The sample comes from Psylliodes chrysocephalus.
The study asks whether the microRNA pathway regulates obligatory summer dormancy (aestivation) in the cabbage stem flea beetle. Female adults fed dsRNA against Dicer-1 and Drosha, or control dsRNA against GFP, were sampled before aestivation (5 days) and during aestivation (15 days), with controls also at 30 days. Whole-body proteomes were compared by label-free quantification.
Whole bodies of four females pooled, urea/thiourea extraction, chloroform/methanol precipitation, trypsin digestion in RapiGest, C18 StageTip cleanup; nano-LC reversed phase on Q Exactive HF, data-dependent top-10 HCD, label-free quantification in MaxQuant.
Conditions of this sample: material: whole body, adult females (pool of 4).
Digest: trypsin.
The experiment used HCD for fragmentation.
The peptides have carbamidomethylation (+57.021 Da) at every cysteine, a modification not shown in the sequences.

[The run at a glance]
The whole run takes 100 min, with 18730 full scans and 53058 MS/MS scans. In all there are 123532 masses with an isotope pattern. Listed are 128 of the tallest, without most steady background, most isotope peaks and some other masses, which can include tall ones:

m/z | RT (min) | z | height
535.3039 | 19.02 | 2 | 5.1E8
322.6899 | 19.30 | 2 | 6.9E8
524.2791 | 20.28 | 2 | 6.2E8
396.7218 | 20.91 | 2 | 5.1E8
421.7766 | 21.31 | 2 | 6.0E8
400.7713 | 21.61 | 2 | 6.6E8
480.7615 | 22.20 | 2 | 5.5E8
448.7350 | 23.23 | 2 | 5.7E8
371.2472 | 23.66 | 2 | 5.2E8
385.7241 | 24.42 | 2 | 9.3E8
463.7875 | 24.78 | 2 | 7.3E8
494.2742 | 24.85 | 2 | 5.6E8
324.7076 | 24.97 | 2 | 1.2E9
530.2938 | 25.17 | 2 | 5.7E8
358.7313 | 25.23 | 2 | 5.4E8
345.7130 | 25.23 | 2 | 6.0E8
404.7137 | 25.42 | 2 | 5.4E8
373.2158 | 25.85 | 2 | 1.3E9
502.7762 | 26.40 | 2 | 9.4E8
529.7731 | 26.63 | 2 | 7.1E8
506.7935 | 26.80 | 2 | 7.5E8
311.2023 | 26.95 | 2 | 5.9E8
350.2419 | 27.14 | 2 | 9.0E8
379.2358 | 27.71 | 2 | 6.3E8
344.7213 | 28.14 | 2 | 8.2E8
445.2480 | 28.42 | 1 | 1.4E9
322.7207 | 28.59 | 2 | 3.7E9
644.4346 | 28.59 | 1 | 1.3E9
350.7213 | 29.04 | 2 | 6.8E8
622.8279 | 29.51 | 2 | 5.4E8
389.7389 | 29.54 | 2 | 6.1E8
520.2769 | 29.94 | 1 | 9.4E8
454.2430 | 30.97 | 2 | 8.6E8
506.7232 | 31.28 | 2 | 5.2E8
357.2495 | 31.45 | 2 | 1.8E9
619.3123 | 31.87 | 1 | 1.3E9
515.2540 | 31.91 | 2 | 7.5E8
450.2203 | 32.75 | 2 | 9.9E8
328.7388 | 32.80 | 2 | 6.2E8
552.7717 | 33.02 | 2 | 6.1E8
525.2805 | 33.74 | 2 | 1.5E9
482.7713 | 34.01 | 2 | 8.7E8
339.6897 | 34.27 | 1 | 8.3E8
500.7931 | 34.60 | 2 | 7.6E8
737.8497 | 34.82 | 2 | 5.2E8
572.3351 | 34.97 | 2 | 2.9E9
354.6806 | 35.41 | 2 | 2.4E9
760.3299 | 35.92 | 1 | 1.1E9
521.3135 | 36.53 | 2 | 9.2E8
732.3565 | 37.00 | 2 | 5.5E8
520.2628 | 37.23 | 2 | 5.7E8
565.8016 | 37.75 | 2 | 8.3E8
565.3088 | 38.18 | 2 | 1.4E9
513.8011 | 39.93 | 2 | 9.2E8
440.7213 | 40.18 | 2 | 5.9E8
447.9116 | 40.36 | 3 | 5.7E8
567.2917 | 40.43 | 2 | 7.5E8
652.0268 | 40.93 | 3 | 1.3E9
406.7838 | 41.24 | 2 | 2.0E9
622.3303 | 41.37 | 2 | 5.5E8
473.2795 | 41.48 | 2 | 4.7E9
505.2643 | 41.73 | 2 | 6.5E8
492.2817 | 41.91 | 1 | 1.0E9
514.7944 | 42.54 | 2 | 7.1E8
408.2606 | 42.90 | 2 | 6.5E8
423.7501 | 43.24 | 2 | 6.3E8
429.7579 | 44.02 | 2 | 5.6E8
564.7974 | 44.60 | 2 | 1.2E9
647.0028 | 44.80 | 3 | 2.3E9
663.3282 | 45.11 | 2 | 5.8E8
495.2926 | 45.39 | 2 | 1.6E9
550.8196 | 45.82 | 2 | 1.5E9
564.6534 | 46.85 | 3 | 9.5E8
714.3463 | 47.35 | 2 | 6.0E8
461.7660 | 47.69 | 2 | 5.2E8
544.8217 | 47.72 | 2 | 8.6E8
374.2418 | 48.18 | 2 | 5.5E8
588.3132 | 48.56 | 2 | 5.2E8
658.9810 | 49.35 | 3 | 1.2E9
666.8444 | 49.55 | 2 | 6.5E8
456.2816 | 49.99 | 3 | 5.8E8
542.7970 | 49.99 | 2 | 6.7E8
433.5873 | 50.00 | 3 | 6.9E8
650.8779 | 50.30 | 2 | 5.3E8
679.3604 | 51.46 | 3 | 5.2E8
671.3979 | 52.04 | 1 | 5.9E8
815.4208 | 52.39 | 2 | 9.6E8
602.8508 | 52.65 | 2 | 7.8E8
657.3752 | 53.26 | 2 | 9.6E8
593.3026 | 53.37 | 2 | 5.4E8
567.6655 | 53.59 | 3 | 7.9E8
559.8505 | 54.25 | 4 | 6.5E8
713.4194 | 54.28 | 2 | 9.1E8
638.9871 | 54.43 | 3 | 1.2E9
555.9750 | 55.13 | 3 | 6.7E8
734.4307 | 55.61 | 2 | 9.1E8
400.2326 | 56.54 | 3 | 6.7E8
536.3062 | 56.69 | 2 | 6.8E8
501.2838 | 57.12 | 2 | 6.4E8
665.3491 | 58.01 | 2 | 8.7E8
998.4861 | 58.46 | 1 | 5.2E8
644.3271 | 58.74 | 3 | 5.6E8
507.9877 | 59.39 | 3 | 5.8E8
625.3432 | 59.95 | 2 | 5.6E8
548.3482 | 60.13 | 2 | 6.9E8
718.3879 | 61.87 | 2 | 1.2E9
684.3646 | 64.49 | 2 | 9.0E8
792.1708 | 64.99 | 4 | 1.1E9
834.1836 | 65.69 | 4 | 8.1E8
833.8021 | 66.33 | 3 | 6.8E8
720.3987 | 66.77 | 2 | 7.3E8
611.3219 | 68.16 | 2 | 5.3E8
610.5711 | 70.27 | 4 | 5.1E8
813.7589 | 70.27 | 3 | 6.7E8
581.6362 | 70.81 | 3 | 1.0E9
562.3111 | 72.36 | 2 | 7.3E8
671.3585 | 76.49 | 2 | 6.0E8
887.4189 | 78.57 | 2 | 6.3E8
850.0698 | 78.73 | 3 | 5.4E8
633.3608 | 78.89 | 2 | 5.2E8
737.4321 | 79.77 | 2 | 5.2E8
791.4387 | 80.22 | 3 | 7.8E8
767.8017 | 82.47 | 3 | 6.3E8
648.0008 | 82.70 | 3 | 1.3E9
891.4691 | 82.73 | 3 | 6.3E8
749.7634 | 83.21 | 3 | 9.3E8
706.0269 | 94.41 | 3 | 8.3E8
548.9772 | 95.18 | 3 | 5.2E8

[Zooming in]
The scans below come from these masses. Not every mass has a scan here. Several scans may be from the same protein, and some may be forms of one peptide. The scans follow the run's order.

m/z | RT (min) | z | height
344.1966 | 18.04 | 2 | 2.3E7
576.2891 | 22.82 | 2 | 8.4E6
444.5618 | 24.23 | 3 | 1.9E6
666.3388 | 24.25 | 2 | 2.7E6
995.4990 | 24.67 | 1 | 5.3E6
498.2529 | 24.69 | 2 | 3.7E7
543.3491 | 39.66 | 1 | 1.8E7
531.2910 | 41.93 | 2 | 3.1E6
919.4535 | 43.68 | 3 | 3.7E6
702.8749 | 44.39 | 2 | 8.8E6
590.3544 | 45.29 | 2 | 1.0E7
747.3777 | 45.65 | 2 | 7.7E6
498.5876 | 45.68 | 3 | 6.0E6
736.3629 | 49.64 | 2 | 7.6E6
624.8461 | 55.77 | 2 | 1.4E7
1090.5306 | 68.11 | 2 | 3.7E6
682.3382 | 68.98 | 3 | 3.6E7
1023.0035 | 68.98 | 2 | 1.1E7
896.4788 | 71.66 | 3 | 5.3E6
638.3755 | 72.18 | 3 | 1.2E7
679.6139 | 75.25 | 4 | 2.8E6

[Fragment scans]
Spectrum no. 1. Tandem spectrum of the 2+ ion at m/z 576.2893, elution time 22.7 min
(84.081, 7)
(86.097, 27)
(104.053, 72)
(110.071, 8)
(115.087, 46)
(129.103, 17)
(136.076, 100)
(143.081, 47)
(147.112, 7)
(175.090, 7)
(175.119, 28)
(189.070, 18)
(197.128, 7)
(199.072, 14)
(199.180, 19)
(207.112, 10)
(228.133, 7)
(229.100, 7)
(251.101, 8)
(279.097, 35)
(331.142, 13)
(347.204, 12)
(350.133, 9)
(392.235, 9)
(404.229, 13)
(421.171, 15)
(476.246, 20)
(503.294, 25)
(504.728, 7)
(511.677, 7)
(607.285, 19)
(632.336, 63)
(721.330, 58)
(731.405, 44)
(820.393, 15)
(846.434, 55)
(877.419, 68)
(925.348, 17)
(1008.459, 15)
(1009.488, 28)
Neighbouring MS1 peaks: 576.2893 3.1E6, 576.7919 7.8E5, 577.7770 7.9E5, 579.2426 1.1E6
Fragment ions: a2 (115.087), immonium Y (136.076), b2 (143.081), y1 (175.119), int. VQ (228.133), int. YD-CO (251.101), int. YD (279.097), int. AYD (350.133), y3 (404.229), b4 (421.171), y4 (503.294), y5 (632.336), y6 (731.405), y7 (846.434), y8 (1009.488)
Assignment: AAYDVEVQTR
Confidence: 0.99
Also possible: none in contention

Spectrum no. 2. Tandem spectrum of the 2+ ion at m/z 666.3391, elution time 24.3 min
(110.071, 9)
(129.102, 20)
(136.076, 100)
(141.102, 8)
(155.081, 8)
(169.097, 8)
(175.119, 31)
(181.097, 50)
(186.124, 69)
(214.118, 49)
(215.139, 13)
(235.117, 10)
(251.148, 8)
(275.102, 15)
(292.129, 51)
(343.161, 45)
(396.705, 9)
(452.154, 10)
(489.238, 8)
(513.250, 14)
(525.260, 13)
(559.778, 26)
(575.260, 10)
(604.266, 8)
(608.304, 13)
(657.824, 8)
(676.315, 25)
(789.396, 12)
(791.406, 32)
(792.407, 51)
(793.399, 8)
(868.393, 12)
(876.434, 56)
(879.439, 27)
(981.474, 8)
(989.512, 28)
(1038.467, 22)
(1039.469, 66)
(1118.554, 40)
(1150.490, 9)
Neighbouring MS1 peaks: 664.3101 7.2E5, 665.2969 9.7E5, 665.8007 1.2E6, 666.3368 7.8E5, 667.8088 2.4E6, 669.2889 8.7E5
Fragment ions: immonium H (110.071), immonium Y (136.076), y1 (175.119), a2 (186.124), b2 (214.118), b3 (343.161), y4 (513.250), b5-H2O (525.260), y9²⁺ (559.778), prec-NH3²⁺ (657.824), y5 (676.315), y6 (789.396), y7 (876.434), y8 (989.512), y9 (1118.554)
Assignment: NVEISLYSHNR
Confidence: 0.99
Also possible: none in contention

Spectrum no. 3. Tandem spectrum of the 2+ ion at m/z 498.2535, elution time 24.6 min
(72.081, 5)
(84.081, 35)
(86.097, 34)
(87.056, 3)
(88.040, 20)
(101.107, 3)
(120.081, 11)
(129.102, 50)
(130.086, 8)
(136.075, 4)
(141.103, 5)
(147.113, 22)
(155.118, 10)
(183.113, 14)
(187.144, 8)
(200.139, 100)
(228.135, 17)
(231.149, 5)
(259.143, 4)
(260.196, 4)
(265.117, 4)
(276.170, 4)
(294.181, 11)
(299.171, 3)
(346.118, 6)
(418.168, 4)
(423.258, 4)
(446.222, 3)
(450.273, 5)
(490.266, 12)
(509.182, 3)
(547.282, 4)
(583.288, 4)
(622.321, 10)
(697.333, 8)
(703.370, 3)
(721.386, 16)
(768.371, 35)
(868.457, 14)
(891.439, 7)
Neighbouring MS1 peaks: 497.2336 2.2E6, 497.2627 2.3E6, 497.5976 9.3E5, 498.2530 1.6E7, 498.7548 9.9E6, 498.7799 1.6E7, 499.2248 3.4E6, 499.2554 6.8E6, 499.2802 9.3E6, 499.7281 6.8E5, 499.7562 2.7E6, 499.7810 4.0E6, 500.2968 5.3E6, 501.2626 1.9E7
Fragment ions: immonium K-NH3 (84.081), immonium L/I (86.097), a1 (87.056), immonium K (101.107), y1-H2O (129.102), y1-NH3 (130.086), immonium Y (136.075), y1 (147.113), a2 (200.139), b2 (228.135), y2 (260.196), b3 (299.171), int. ANC (346.118), y3 (423.258), int. ANCY (509.182), y4 (583.288), y5 (697.333), y6 (768.371)
Assignment: NIANCYLK
Confidence: 0.99
Also possible: none in contention
Likely co-fragmented peptide: KFVGDGVFK/2 at m/z 498.78, with b2 (276.170), y2 (294.181), y4 (450.273), y6 (622.321), y7 (721.386), y8 (868.457)

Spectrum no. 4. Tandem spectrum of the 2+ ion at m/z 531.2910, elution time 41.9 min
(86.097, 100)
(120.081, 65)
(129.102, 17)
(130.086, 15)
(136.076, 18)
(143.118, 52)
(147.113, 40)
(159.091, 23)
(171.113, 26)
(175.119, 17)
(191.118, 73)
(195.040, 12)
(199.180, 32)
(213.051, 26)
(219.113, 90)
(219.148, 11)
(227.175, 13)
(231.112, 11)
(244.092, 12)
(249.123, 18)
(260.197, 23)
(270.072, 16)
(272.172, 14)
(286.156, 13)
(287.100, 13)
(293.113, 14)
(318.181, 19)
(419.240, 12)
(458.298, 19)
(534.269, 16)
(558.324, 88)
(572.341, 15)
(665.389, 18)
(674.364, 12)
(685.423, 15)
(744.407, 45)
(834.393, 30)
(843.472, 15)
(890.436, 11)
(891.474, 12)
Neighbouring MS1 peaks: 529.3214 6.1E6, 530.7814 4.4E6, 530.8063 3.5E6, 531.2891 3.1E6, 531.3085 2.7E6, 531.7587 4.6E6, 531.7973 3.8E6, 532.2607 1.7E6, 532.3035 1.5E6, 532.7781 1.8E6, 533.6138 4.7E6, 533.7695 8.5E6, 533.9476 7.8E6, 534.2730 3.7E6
Fragment ions: immonium F (120.081), y1-H2O (129.102), y1-NH3 (130.086), y1 (147.113), immonium W (159.091), a2 (191.118), b2 (219.113), int. VW (286.156), b3 (318.181), y5 (558.324), y6 (744.407), y7 (843.472)
Assignment: AFVWPSVQK
Confidence: 0.98
Also possible: none in contention

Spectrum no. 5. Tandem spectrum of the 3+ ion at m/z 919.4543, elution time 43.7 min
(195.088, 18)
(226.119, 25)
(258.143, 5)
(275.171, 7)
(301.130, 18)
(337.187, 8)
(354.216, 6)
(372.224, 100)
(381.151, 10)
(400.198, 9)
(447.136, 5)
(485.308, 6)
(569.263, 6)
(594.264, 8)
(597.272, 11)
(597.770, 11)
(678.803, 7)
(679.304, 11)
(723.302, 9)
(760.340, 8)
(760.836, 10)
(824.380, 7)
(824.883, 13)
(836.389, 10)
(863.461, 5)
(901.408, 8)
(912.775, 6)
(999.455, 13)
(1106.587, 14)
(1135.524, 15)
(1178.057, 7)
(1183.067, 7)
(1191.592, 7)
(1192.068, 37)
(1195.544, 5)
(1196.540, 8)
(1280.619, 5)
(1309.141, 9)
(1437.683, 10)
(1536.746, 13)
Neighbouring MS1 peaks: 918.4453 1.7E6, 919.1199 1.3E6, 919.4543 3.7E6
Fragment ions: b2 (195.088), int. PQ (226.119), y2-NH3 (258.143), y2 (275.171), int. YH (301.130), y3-H2O (354.216), y3 (372.224), b4 (381.151), y4 (485.308), b6 (594.264), b11²⁺ (597.272), b11²⁺ M+1 (597.770), b12²⁺ (678.803), b12²⁺ M+1 (679.304), b7 (723.302), b13²⁺ (760.340), b13²⁺ M+1 (760.836), b14²⁺ (824.380), b14²⁺ M+1 (824.883), b8 (836.389), prec-NH3³⁺ (912.775), b9 (999.455), y9 (1106.587)
Assignment: HGADNVEIYHGYYKPTEFFIPQK selected as M+3
Confidence: 0.99
Also possible: none in contention

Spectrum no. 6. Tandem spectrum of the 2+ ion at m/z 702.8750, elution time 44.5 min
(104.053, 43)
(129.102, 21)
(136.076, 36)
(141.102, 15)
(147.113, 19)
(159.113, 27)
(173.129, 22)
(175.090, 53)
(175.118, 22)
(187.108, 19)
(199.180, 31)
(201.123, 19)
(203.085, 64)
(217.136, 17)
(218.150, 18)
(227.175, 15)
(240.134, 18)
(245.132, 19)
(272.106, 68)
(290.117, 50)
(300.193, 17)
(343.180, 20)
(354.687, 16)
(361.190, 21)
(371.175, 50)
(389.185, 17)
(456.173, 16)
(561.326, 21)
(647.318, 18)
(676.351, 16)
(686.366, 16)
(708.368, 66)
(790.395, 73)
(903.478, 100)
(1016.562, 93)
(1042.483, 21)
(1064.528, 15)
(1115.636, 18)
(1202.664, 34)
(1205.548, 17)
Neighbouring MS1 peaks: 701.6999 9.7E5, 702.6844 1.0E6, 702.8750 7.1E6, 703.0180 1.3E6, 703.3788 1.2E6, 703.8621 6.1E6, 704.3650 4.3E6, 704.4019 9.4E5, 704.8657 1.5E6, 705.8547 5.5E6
Fragment ions: immonium M (104.053), y1-H2O (129.102), y1 (147.113), int. SV-CO (159.113), a2 (175.090), int. SV (187.108), int. LL-CO (199.180), y2-NH3 (201.123), b2 (203.085), y2 (218.150), int. LL (227.175), b3-H2O (272.106), b3 (290.117), int. SVL (300.193), a4 (361.190), b4-H2O (371.175), b4 (389.185), y5 (561.326), y6 (676.351), y7 (790.395), y8 (903.478), y9 (1016.562), y10 (1115.636), y11 (1202.664)
Assignment: MASVLLNDTEIAK
Confidence: 0.99
Also possible: none in contention

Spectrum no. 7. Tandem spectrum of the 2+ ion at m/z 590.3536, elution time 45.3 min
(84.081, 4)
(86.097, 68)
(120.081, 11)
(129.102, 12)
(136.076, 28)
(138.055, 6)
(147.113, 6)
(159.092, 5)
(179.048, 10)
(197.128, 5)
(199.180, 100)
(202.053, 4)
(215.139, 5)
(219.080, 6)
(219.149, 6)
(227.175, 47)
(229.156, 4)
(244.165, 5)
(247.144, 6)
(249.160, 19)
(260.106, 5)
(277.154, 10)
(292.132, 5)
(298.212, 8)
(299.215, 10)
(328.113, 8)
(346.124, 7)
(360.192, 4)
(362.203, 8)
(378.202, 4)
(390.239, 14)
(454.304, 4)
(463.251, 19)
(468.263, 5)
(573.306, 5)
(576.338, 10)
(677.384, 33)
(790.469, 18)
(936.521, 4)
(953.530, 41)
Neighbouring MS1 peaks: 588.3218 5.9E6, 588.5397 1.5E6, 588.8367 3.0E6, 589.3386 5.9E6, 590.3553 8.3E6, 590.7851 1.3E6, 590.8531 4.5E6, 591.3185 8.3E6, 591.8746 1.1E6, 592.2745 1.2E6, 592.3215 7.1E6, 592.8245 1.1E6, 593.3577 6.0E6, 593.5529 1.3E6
Fragment ions: immonium K-NH3 (84.081), immonium L/I (86.097), y1-H2O (129.102), immonium Y (136.076), y1 (147.113), int. LT-H2O (197.128), a2 (199.180), int. LT (215.139), b2 (227.175), int. IY-CO (249.160), int. IY (277.154), int. YLT-H2O (360.192), y3 (362.203), int. YLT (378.202), b3 (390.239), y4 (463.251), y8-H2O²⁺ (468.263), y5 (576.338), y6 (677.384), y7 (790.469), y8 (953.530)
Assignment: LIYLTITNTK
Confidence: 0.99
Also possible: none in contention

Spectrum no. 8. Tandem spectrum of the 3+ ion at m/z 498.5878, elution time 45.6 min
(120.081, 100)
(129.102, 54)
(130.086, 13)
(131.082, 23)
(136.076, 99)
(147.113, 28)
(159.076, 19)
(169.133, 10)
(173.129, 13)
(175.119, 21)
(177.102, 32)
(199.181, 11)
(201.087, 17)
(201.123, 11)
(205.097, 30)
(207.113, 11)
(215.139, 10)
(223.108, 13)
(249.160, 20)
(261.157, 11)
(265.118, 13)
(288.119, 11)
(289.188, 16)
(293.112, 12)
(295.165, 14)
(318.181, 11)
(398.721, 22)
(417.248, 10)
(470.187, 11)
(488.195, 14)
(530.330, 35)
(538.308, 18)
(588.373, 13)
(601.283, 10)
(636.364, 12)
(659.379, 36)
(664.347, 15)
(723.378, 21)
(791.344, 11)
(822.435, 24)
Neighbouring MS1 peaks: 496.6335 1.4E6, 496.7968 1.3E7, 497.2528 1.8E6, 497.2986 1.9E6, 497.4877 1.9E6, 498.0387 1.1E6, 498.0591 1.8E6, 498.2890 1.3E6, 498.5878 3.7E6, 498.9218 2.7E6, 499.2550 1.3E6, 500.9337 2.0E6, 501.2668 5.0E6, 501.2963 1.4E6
Fragment ions: y1-H2O (129.102), y1-NH3 (130.086), a2 (131.082), immonium Y (136.076), y1 (147.113), b2 (159.076), int. AE (201.087), y2-NH3 (201.123), int. YE-CO (265.118), b3 (288.119), y3 (289.188), int. YE (293.112), y4 (417.248), b5-H2O (470.187), b5 (488.195), y5 (530.330), b6 (601.283), y6 (659.379), y7 (822.435)
Assignment: SAEAELAYELQAAK
Confidence: 0.99
Also possible: none in contention

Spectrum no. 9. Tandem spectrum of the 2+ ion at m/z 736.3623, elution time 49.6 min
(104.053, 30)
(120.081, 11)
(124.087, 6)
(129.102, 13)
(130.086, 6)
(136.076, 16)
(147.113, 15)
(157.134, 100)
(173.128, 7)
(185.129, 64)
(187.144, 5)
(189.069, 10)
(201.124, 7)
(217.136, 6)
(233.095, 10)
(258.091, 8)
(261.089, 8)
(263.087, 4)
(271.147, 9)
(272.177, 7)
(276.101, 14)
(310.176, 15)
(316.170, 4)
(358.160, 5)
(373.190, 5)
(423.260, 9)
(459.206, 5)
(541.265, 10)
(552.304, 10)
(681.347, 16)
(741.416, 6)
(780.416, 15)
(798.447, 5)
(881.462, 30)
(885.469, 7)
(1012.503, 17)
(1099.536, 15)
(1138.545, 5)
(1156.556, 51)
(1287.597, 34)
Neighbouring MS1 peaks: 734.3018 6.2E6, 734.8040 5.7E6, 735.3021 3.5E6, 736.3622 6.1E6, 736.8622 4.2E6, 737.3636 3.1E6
Fragment ions: immonium M (104.053), y1-H2O (129.102), y1-NH3 (130.086), immonium Y (136.076), y1 (147.113), a2 (157.134), int. TV-CO (173.128), b2 (185.129), int. MG (189.069), int. TV (201.124), int. MT (233.095), int. MGS-H2O (258.091), int. MGS (276.101), y2 (310.176), b3 (316.170), int. VEE (358.160), b4 (373.190), y3 (423.260), int. TVEE (459.206), y9-H2O²⁺ (541.265), y4 (552.304), y5 (681.347), y6 (780.416), y7 (881.462), y8 (1012.503), y9 (1099.536), y10-H2O (1138.545), y10 (1156.556), y11 (1287.597)
Assignment: AIMGSMTVEEIYK
Confidence: 0.99
Also possible: none in contention

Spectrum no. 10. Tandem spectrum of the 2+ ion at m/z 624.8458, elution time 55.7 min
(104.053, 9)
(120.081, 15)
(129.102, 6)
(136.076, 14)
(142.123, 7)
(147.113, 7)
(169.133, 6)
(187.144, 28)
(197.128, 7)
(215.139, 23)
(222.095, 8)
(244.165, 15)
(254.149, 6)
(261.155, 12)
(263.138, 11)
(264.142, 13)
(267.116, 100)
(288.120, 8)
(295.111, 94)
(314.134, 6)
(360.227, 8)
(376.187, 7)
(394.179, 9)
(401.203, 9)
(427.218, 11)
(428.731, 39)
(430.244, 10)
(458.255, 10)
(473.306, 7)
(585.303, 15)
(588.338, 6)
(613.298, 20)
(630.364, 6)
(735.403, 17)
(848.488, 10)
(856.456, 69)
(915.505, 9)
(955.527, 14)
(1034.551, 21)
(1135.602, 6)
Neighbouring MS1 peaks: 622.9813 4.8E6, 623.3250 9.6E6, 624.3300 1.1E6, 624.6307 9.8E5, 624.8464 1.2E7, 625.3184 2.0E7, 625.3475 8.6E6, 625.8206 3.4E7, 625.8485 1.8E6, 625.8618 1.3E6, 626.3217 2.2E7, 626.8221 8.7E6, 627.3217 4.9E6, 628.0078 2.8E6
Fragment ions: immonium F (120.081), y1-H2O (129.102), y1 (147.113), a2 (187.144), b2-H2O (197.128), b2 (215.139), a3 (244.165), b3-H2O (254.149), y2 (261.155), int. TGE (288.120), y3 (360.227), int. IFD (376.187), b4 (401.203), y4 (473.306), y5 (588.338), y6 (735.403), y7 (848.488), y9 (1034.551), y10 (1135.602)
Assignment: LTGEIFDIVNK
Confidence: 0.99
Also possible: none in contention

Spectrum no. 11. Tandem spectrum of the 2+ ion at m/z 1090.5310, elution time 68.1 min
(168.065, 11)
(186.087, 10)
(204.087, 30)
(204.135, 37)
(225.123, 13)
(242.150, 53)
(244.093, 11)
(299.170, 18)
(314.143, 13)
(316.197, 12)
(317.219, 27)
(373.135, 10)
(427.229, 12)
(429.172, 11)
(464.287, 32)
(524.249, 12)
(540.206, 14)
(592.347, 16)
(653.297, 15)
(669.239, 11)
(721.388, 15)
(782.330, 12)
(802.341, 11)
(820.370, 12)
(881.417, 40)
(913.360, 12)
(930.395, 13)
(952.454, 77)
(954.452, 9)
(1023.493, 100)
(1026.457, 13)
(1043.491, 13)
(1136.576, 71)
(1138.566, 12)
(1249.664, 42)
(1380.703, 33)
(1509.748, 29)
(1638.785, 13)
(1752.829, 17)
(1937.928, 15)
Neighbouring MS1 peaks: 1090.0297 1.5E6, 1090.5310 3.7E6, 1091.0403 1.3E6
Fragment ions: int. QG (186.087), y2 (204.135), b2-NH3 (225.123), b2 (242.150), int. NE (244.093), b3 (299.170), int. QGQ (314.143), y3 (317.219), int. NEE (373.135), b4 (427.229), int. GQNE (429.172), y4 (464.287), b5-NH3 (524.249), y5 (592.347), y6 (721.388), b7-NH3 (782.330), y7 (881.417), b8 (930.395), y8 (952.454), y9 (1023.493), b9-NH3 (1026.457), b9 (1043.491), y10 (1136.576), b10-H2O (1138.566), y11 (1249.664), y12 (1380.703), y13 (1509.748), y14 (1638.785), y15 (1752.829)
Assignment: IQGQNEEMLLAACEQFLGK selected as M+1
Confidence: 0.99
Also possible: none in contention

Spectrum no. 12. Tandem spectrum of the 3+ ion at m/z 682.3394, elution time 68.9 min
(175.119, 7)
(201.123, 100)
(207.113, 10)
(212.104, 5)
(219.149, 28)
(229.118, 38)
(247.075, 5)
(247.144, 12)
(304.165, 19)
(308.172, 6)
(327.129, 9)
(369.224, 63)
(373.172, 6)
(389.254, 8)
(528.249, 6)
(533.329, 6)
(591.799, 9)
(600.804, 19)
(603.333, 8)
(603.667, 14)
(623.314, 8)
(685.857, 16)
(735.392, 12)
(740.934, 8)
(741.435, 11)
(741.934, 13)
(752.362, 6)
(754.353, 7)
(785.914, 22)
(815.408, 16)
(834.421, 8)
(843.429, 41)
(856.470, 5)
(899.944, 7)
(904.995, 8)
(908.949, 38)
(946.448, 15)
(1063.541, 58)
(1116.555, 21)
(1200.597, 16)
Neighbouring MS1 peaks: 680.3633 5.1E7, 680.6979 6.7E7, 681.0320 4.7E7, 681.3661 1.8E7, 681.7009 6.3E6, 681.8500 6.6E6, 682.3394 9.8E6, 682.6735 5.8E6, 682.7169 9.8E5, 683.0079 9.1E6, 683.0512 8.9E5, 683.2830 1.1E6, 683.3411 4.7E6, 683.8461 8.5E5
Fragment ions: y1 (175.119), a2 (201.123), b2 (229.118), int. MD (247.075), int. GIH (308.172), int. DTVG (373.172), y10-H2O²⁺ (591.799), y10²⁺ (600.804), y12²⁺ (685.857), y13²⁺ (735.392), y6 (752.362), y14²⁺ (785.914), y15-H2O²⁺ (834.421), y15²⁺ (843.429), y16-H2O²⁺ (899.944), y16²⁺ (908.949), y9 (1063.541), y10 (1200.597)
Assignment: DLMDTVGIHPTIAEEFTR
Confidence: 0.98
Also possible: none in contention
Likely co-fragmented peptide: FVGLMSMIDPPR/2 at m/z 681.85, with b2 (247.144), b3 (304.165), y3 (369.224), y7 (815.408), y8 (946.448), y10 (1116.555)

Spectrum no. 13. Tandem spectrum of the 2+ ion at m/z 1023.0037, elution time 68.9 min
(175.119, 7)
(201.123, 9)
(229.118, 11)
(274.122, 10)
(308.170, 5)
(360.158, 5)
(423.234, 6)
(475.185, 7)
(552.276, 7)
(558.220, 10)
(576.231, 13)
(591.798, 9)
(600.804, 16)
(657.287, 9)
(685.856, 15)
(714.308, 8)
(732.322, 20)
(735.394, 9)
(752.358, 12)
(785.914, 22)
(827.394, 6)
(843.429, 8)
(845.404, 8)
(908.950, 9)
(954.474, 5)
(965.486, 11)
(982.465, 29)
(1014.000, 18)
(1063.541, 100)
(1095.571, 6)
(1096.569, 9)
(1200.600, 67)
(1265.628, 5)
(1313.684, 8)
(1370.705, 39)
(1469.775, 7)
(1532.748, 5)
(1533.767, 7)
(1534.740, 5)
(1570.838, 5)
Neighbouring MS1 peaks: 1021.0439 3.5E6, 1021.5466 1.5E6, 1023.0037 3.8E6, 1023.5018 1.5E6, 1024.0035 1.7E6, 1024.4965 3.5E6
Same neutral mass as scan 12, in a different charge state and at about the same time. The peaks in common include scan 12's y9, y10, y10²⁺, y12²⁺, y13²⁺, y14²⁺, y15²⁺ and y16²⁺.
Fragment ions: y1 (175.119), a2 (201.123), b2 (229.118), int. GIH (308.170), b3 (360.158), y3 (423.234), b4 (475.185), y4 (552.276), b5-H2O (558.220), b5 (576.231), y10-H2O²⁺ (591.798), y10²⁺ (600.804), b6-H2O (657.287), y12²⁺ (685.856), b7-H2O (714.308), b7 (732.322), y13²⁺ (735.394), y6 (752.358), y14²⁺ (785.914), b8-H2O (827.394), y15²⁺ (843.429), b8 (845.404), y16²⁺ (908.950), a9 (954.474), y17²⁺ (965.486), b9 (982.465), prec-H2O²⁺ (1014.000), y9 (1063.541), y10 (1200.600), y11 (1313.684), y12 (1370.705), y13 (1469.775)
Assignment: DLMDTVGIHPTIAEEFTR
Confidence: 0.99
Also possible: none in contention

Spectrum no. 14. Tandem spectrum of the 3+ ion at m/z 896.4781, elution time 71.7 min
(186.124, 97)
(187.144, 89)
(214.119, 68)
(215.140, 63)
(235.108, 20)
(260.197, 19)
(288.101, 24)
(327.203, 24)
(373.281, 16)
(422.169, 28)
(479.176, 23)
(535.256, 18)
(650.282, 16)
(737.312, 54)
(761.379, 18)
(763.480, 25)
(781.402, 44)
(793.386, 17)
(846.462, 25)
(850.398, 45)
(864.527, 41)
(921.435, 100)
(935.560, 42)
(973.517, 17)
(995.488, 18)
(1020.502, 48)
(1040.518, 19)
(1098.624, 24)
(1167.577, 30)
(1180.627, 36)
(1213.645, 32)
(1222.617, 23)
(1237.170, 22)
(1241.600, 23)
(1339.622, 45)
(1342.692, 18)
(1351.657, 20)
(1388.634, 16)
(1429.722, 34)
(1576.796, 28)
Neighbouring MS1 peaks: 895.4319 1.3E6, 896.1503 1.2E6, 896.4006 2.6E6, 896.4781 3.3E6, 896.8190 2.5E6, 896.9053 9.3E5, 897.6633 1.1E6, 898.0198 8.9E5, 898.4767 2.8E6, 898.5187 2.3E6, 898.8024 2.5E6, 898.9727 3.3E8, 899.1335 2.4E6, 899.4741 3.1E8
Fragment ions: a2 (186.124), b2 (214.119), b3 (327.203), y14²⁺ (846.462), y8-H2O (973.517), y20²⁺ (1180.627), y21²⁺ (1237.170)
Assignment: NVINNNNLVVVLNQFDRPYDVVK selected as M+1
Confidence: 0.55
Also possible: other (prob. 0.45)

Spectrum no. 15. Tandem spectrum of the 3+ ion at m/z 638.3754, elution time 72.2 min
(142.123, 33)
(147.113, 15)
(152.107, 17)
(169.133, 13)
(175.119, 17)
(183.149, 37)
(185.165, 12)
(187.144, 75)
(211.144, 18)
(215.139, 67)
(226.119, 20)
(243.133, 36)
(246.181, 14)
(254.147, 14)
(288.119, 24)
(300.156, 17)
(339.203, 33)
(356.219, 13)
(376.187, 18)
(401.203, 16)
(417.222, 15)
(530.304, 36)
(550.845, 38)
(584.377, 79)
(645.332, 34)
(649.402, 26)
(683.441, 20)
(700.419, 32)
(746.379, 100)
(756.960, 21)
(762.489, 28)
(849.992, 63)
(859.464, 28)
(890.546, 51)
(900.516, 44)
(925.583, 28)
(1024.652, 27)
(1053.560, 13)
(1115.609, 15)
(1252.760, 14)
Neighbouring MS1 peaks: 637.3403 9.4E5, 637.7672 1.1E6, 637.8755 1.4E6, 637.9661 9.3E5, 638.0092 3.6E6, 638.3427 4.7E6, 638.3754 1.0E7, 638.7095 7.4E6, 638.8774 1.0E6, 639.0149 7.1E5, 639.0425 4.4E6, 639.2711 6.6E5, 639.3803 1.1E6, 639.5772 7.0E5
Relative to scan 10, this peptide measures about 664.43 Da heavier. Shared peaks include scan 10's b2, b4 and y1. Shifted by that mass: scan 10's y2 to 925.583 (y8 here), y3 to 1024.652 (y9 here), y5 to 1252.760 (y11 here).
Fragment ions: y1 (147.113), a2 (187.144), b2 (215.139), int. PQ (226.119), int. EI (243.133), y2 (246.181), b3-H2O (254.147), int. TGE (288.119), int. GEI (300.156), int. PQL (339.203), int. IFD (376.187), b4 (401.203), y5 (584.377), y6 (683.441), y12²⁺ (700.419), y13²⁺ (756.960), y15²⁺ (849.992), y16²⁺ (900.516), y8 (925.583), y9 (1024.652), y11 (1252.760)
Assignment: LTGEIFDIVNKVPQLVK
Confidence: 0.99
Also possible: none in contention

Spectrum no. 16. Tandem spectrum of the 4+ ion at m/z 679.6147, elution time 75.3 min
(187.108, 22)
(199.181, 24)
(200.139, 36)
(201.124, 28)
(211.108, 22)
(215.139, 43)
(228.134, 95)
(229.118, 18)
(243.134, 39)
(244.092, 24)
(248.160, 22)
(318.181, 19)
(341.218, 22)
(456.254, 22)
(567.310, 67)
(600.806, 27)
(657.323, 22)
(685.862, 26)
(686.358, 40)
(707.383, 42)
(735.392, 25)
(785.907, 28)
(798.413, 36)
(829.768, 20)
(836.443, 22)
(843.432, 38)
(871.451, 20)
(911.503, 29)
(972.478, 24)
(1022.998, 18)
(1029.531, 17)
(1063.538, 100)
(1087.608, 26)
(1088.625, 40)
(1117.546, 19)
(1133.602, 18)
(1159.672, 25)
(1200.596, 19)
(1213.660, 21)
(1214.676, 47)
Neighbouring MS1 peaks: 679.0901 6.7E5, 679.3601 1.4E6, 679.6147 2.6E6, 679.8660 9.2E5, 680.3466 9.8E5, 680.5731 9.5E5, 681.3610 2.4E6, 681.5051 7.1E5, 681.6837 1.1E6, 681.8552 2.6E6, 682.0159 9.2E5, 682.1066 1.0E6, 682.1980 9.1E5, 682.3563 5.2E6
Fragment ions: a2 (200.139), b2-NH3 (211.108), b2 (228.134), b3 (341.218), y10²⁺ (600.806), y12²⁺ (685.862), y12²⁺ M+1 (686.358), y13²⁺ (735.392), y14²⁺ (785.907), y15²⁺ (843.432), y18²⁺ (1022.998), y9 (1063.538), y10 (1200.596)
Assignment: LNLTVKDLMDTVGIHPTIAEEFTR selected as M+2
Confidence: 0.90
Also possible: none in contention

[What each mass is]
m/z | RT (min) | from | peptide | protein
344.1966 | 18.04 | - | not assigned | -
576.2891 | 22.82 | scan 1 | AAYDVEVQTR | Band 7 domain-containing protein (A0A9P0CGR8)
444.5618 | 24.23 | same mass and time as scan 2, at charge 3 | NVEISLYSHNR | Uncharacterized protein (A0A9P0D9N3)
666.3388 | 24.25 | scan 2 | NVEISLYSHNR | Uncharacterized protein (A0A9P0D9N3)
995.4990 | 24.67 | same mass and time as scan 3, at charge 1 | NIANCYLK | thioredoxin-disulfide reductase (NADPH) (A0A9P0GGZ1)
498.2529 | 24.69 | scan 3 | NIANCYLK | thioredoxin-disulfide reductase (NADPH) (A0A9P0GGZ1)
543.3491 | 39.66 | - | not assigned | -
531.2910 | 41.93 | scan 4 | AFVWPSVQK | Band 7 domain-containing protein (A0A9P0CGR8)
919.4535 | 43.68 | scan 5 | HGADNVEIYHGYYKPTEFFIPQK selected as M+3 | thioredoxin-disulfide reductase (NADPH) (A0A9P0GGZ1)
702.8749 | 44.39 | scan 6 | MASVLLNDTEIAK | Band 7 domain-containing protein (A0A9P0CGR8)
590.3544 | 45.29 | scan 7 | LIYLTITNTK | Uncharacterized protein (A0A9P0D9N3)
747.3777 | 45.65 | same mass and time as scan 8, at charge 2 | SAEAELAYELQAAK | Band 7 domain-containing protein (A0A9P0CGR8)
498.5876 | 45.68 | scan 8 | SAEAELAYELQAAK | Band 7 domain-containing protein (A0A9P0CGR8)
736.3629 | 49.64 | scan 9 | AIMGSMTVEEIYK | Band 7 domain-containing protein (A0A9P0CGR8)
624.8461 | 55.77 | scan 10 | LTGEIFDIVNK | Band 7 domain-containing protein (A0A9P0CGR8)
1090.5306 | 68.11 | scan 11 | IQGQNEEMLLAACEQFLGK selected as M+1 | Band 7 domain-containing protein (A0A9P0CGR8)
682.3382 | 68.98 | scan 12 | DLMDTVGIHPTIAEEFTR | thioredoxin-disulfide reductase (NADPH) (A0A9P0GGZ1)
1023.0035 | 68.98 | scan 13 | DLMDTVGIHPTIAEEFTR | thioredoxin-disulfide reductase (NADPH) (A0A9P0GGZ1)
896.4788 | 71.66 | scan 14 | NVINNNNLVVVLNQFDRPYDVVK selected as M+1 (uncertain) | Uncharacterized protein (A0A9P0D9N3), if the peptide is right
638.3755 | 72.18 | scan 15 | LTGEIFDIVNKVPQLVK | Band 7 domain-containing protein (A0A9P0CGR8)
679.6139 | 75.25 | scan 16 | LNLTVKDLMDTVGIHPTIAEEFTR selected as M+2 | thioredoxin-disulfide reductase (NADPH) (A0A9P0GGZ1)

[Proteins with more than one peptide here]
- Scans 1, 4, 6, 8, 9, 10, 11 and 15: 8 peptides of Band 7 domain-containing protein (PSYICH_LOCUS507, A0A9P0CGR8). These scans cover residues 32-40, 76-94, 113-125, 202-214, 224-247 and 396-412 of its 426 residues.
- Scans 2 and 7: 2 peptides of Uncharacterized protein (PSYICH_LOCUS12688, A0A9P0D9N3). These scans cover residues 26-36 and 107-116 of its 468 residues. Scan 14 may belong here too.
- Scans 3, 5, 12, 13 and 16: 4 peptides of thioredoxin-disulfide reductase (NADPH) (PSYICH_LOCUS8574, A0A9P0GGZ1). These scans cover residues 435-465 and 499-522 of its 540 residues.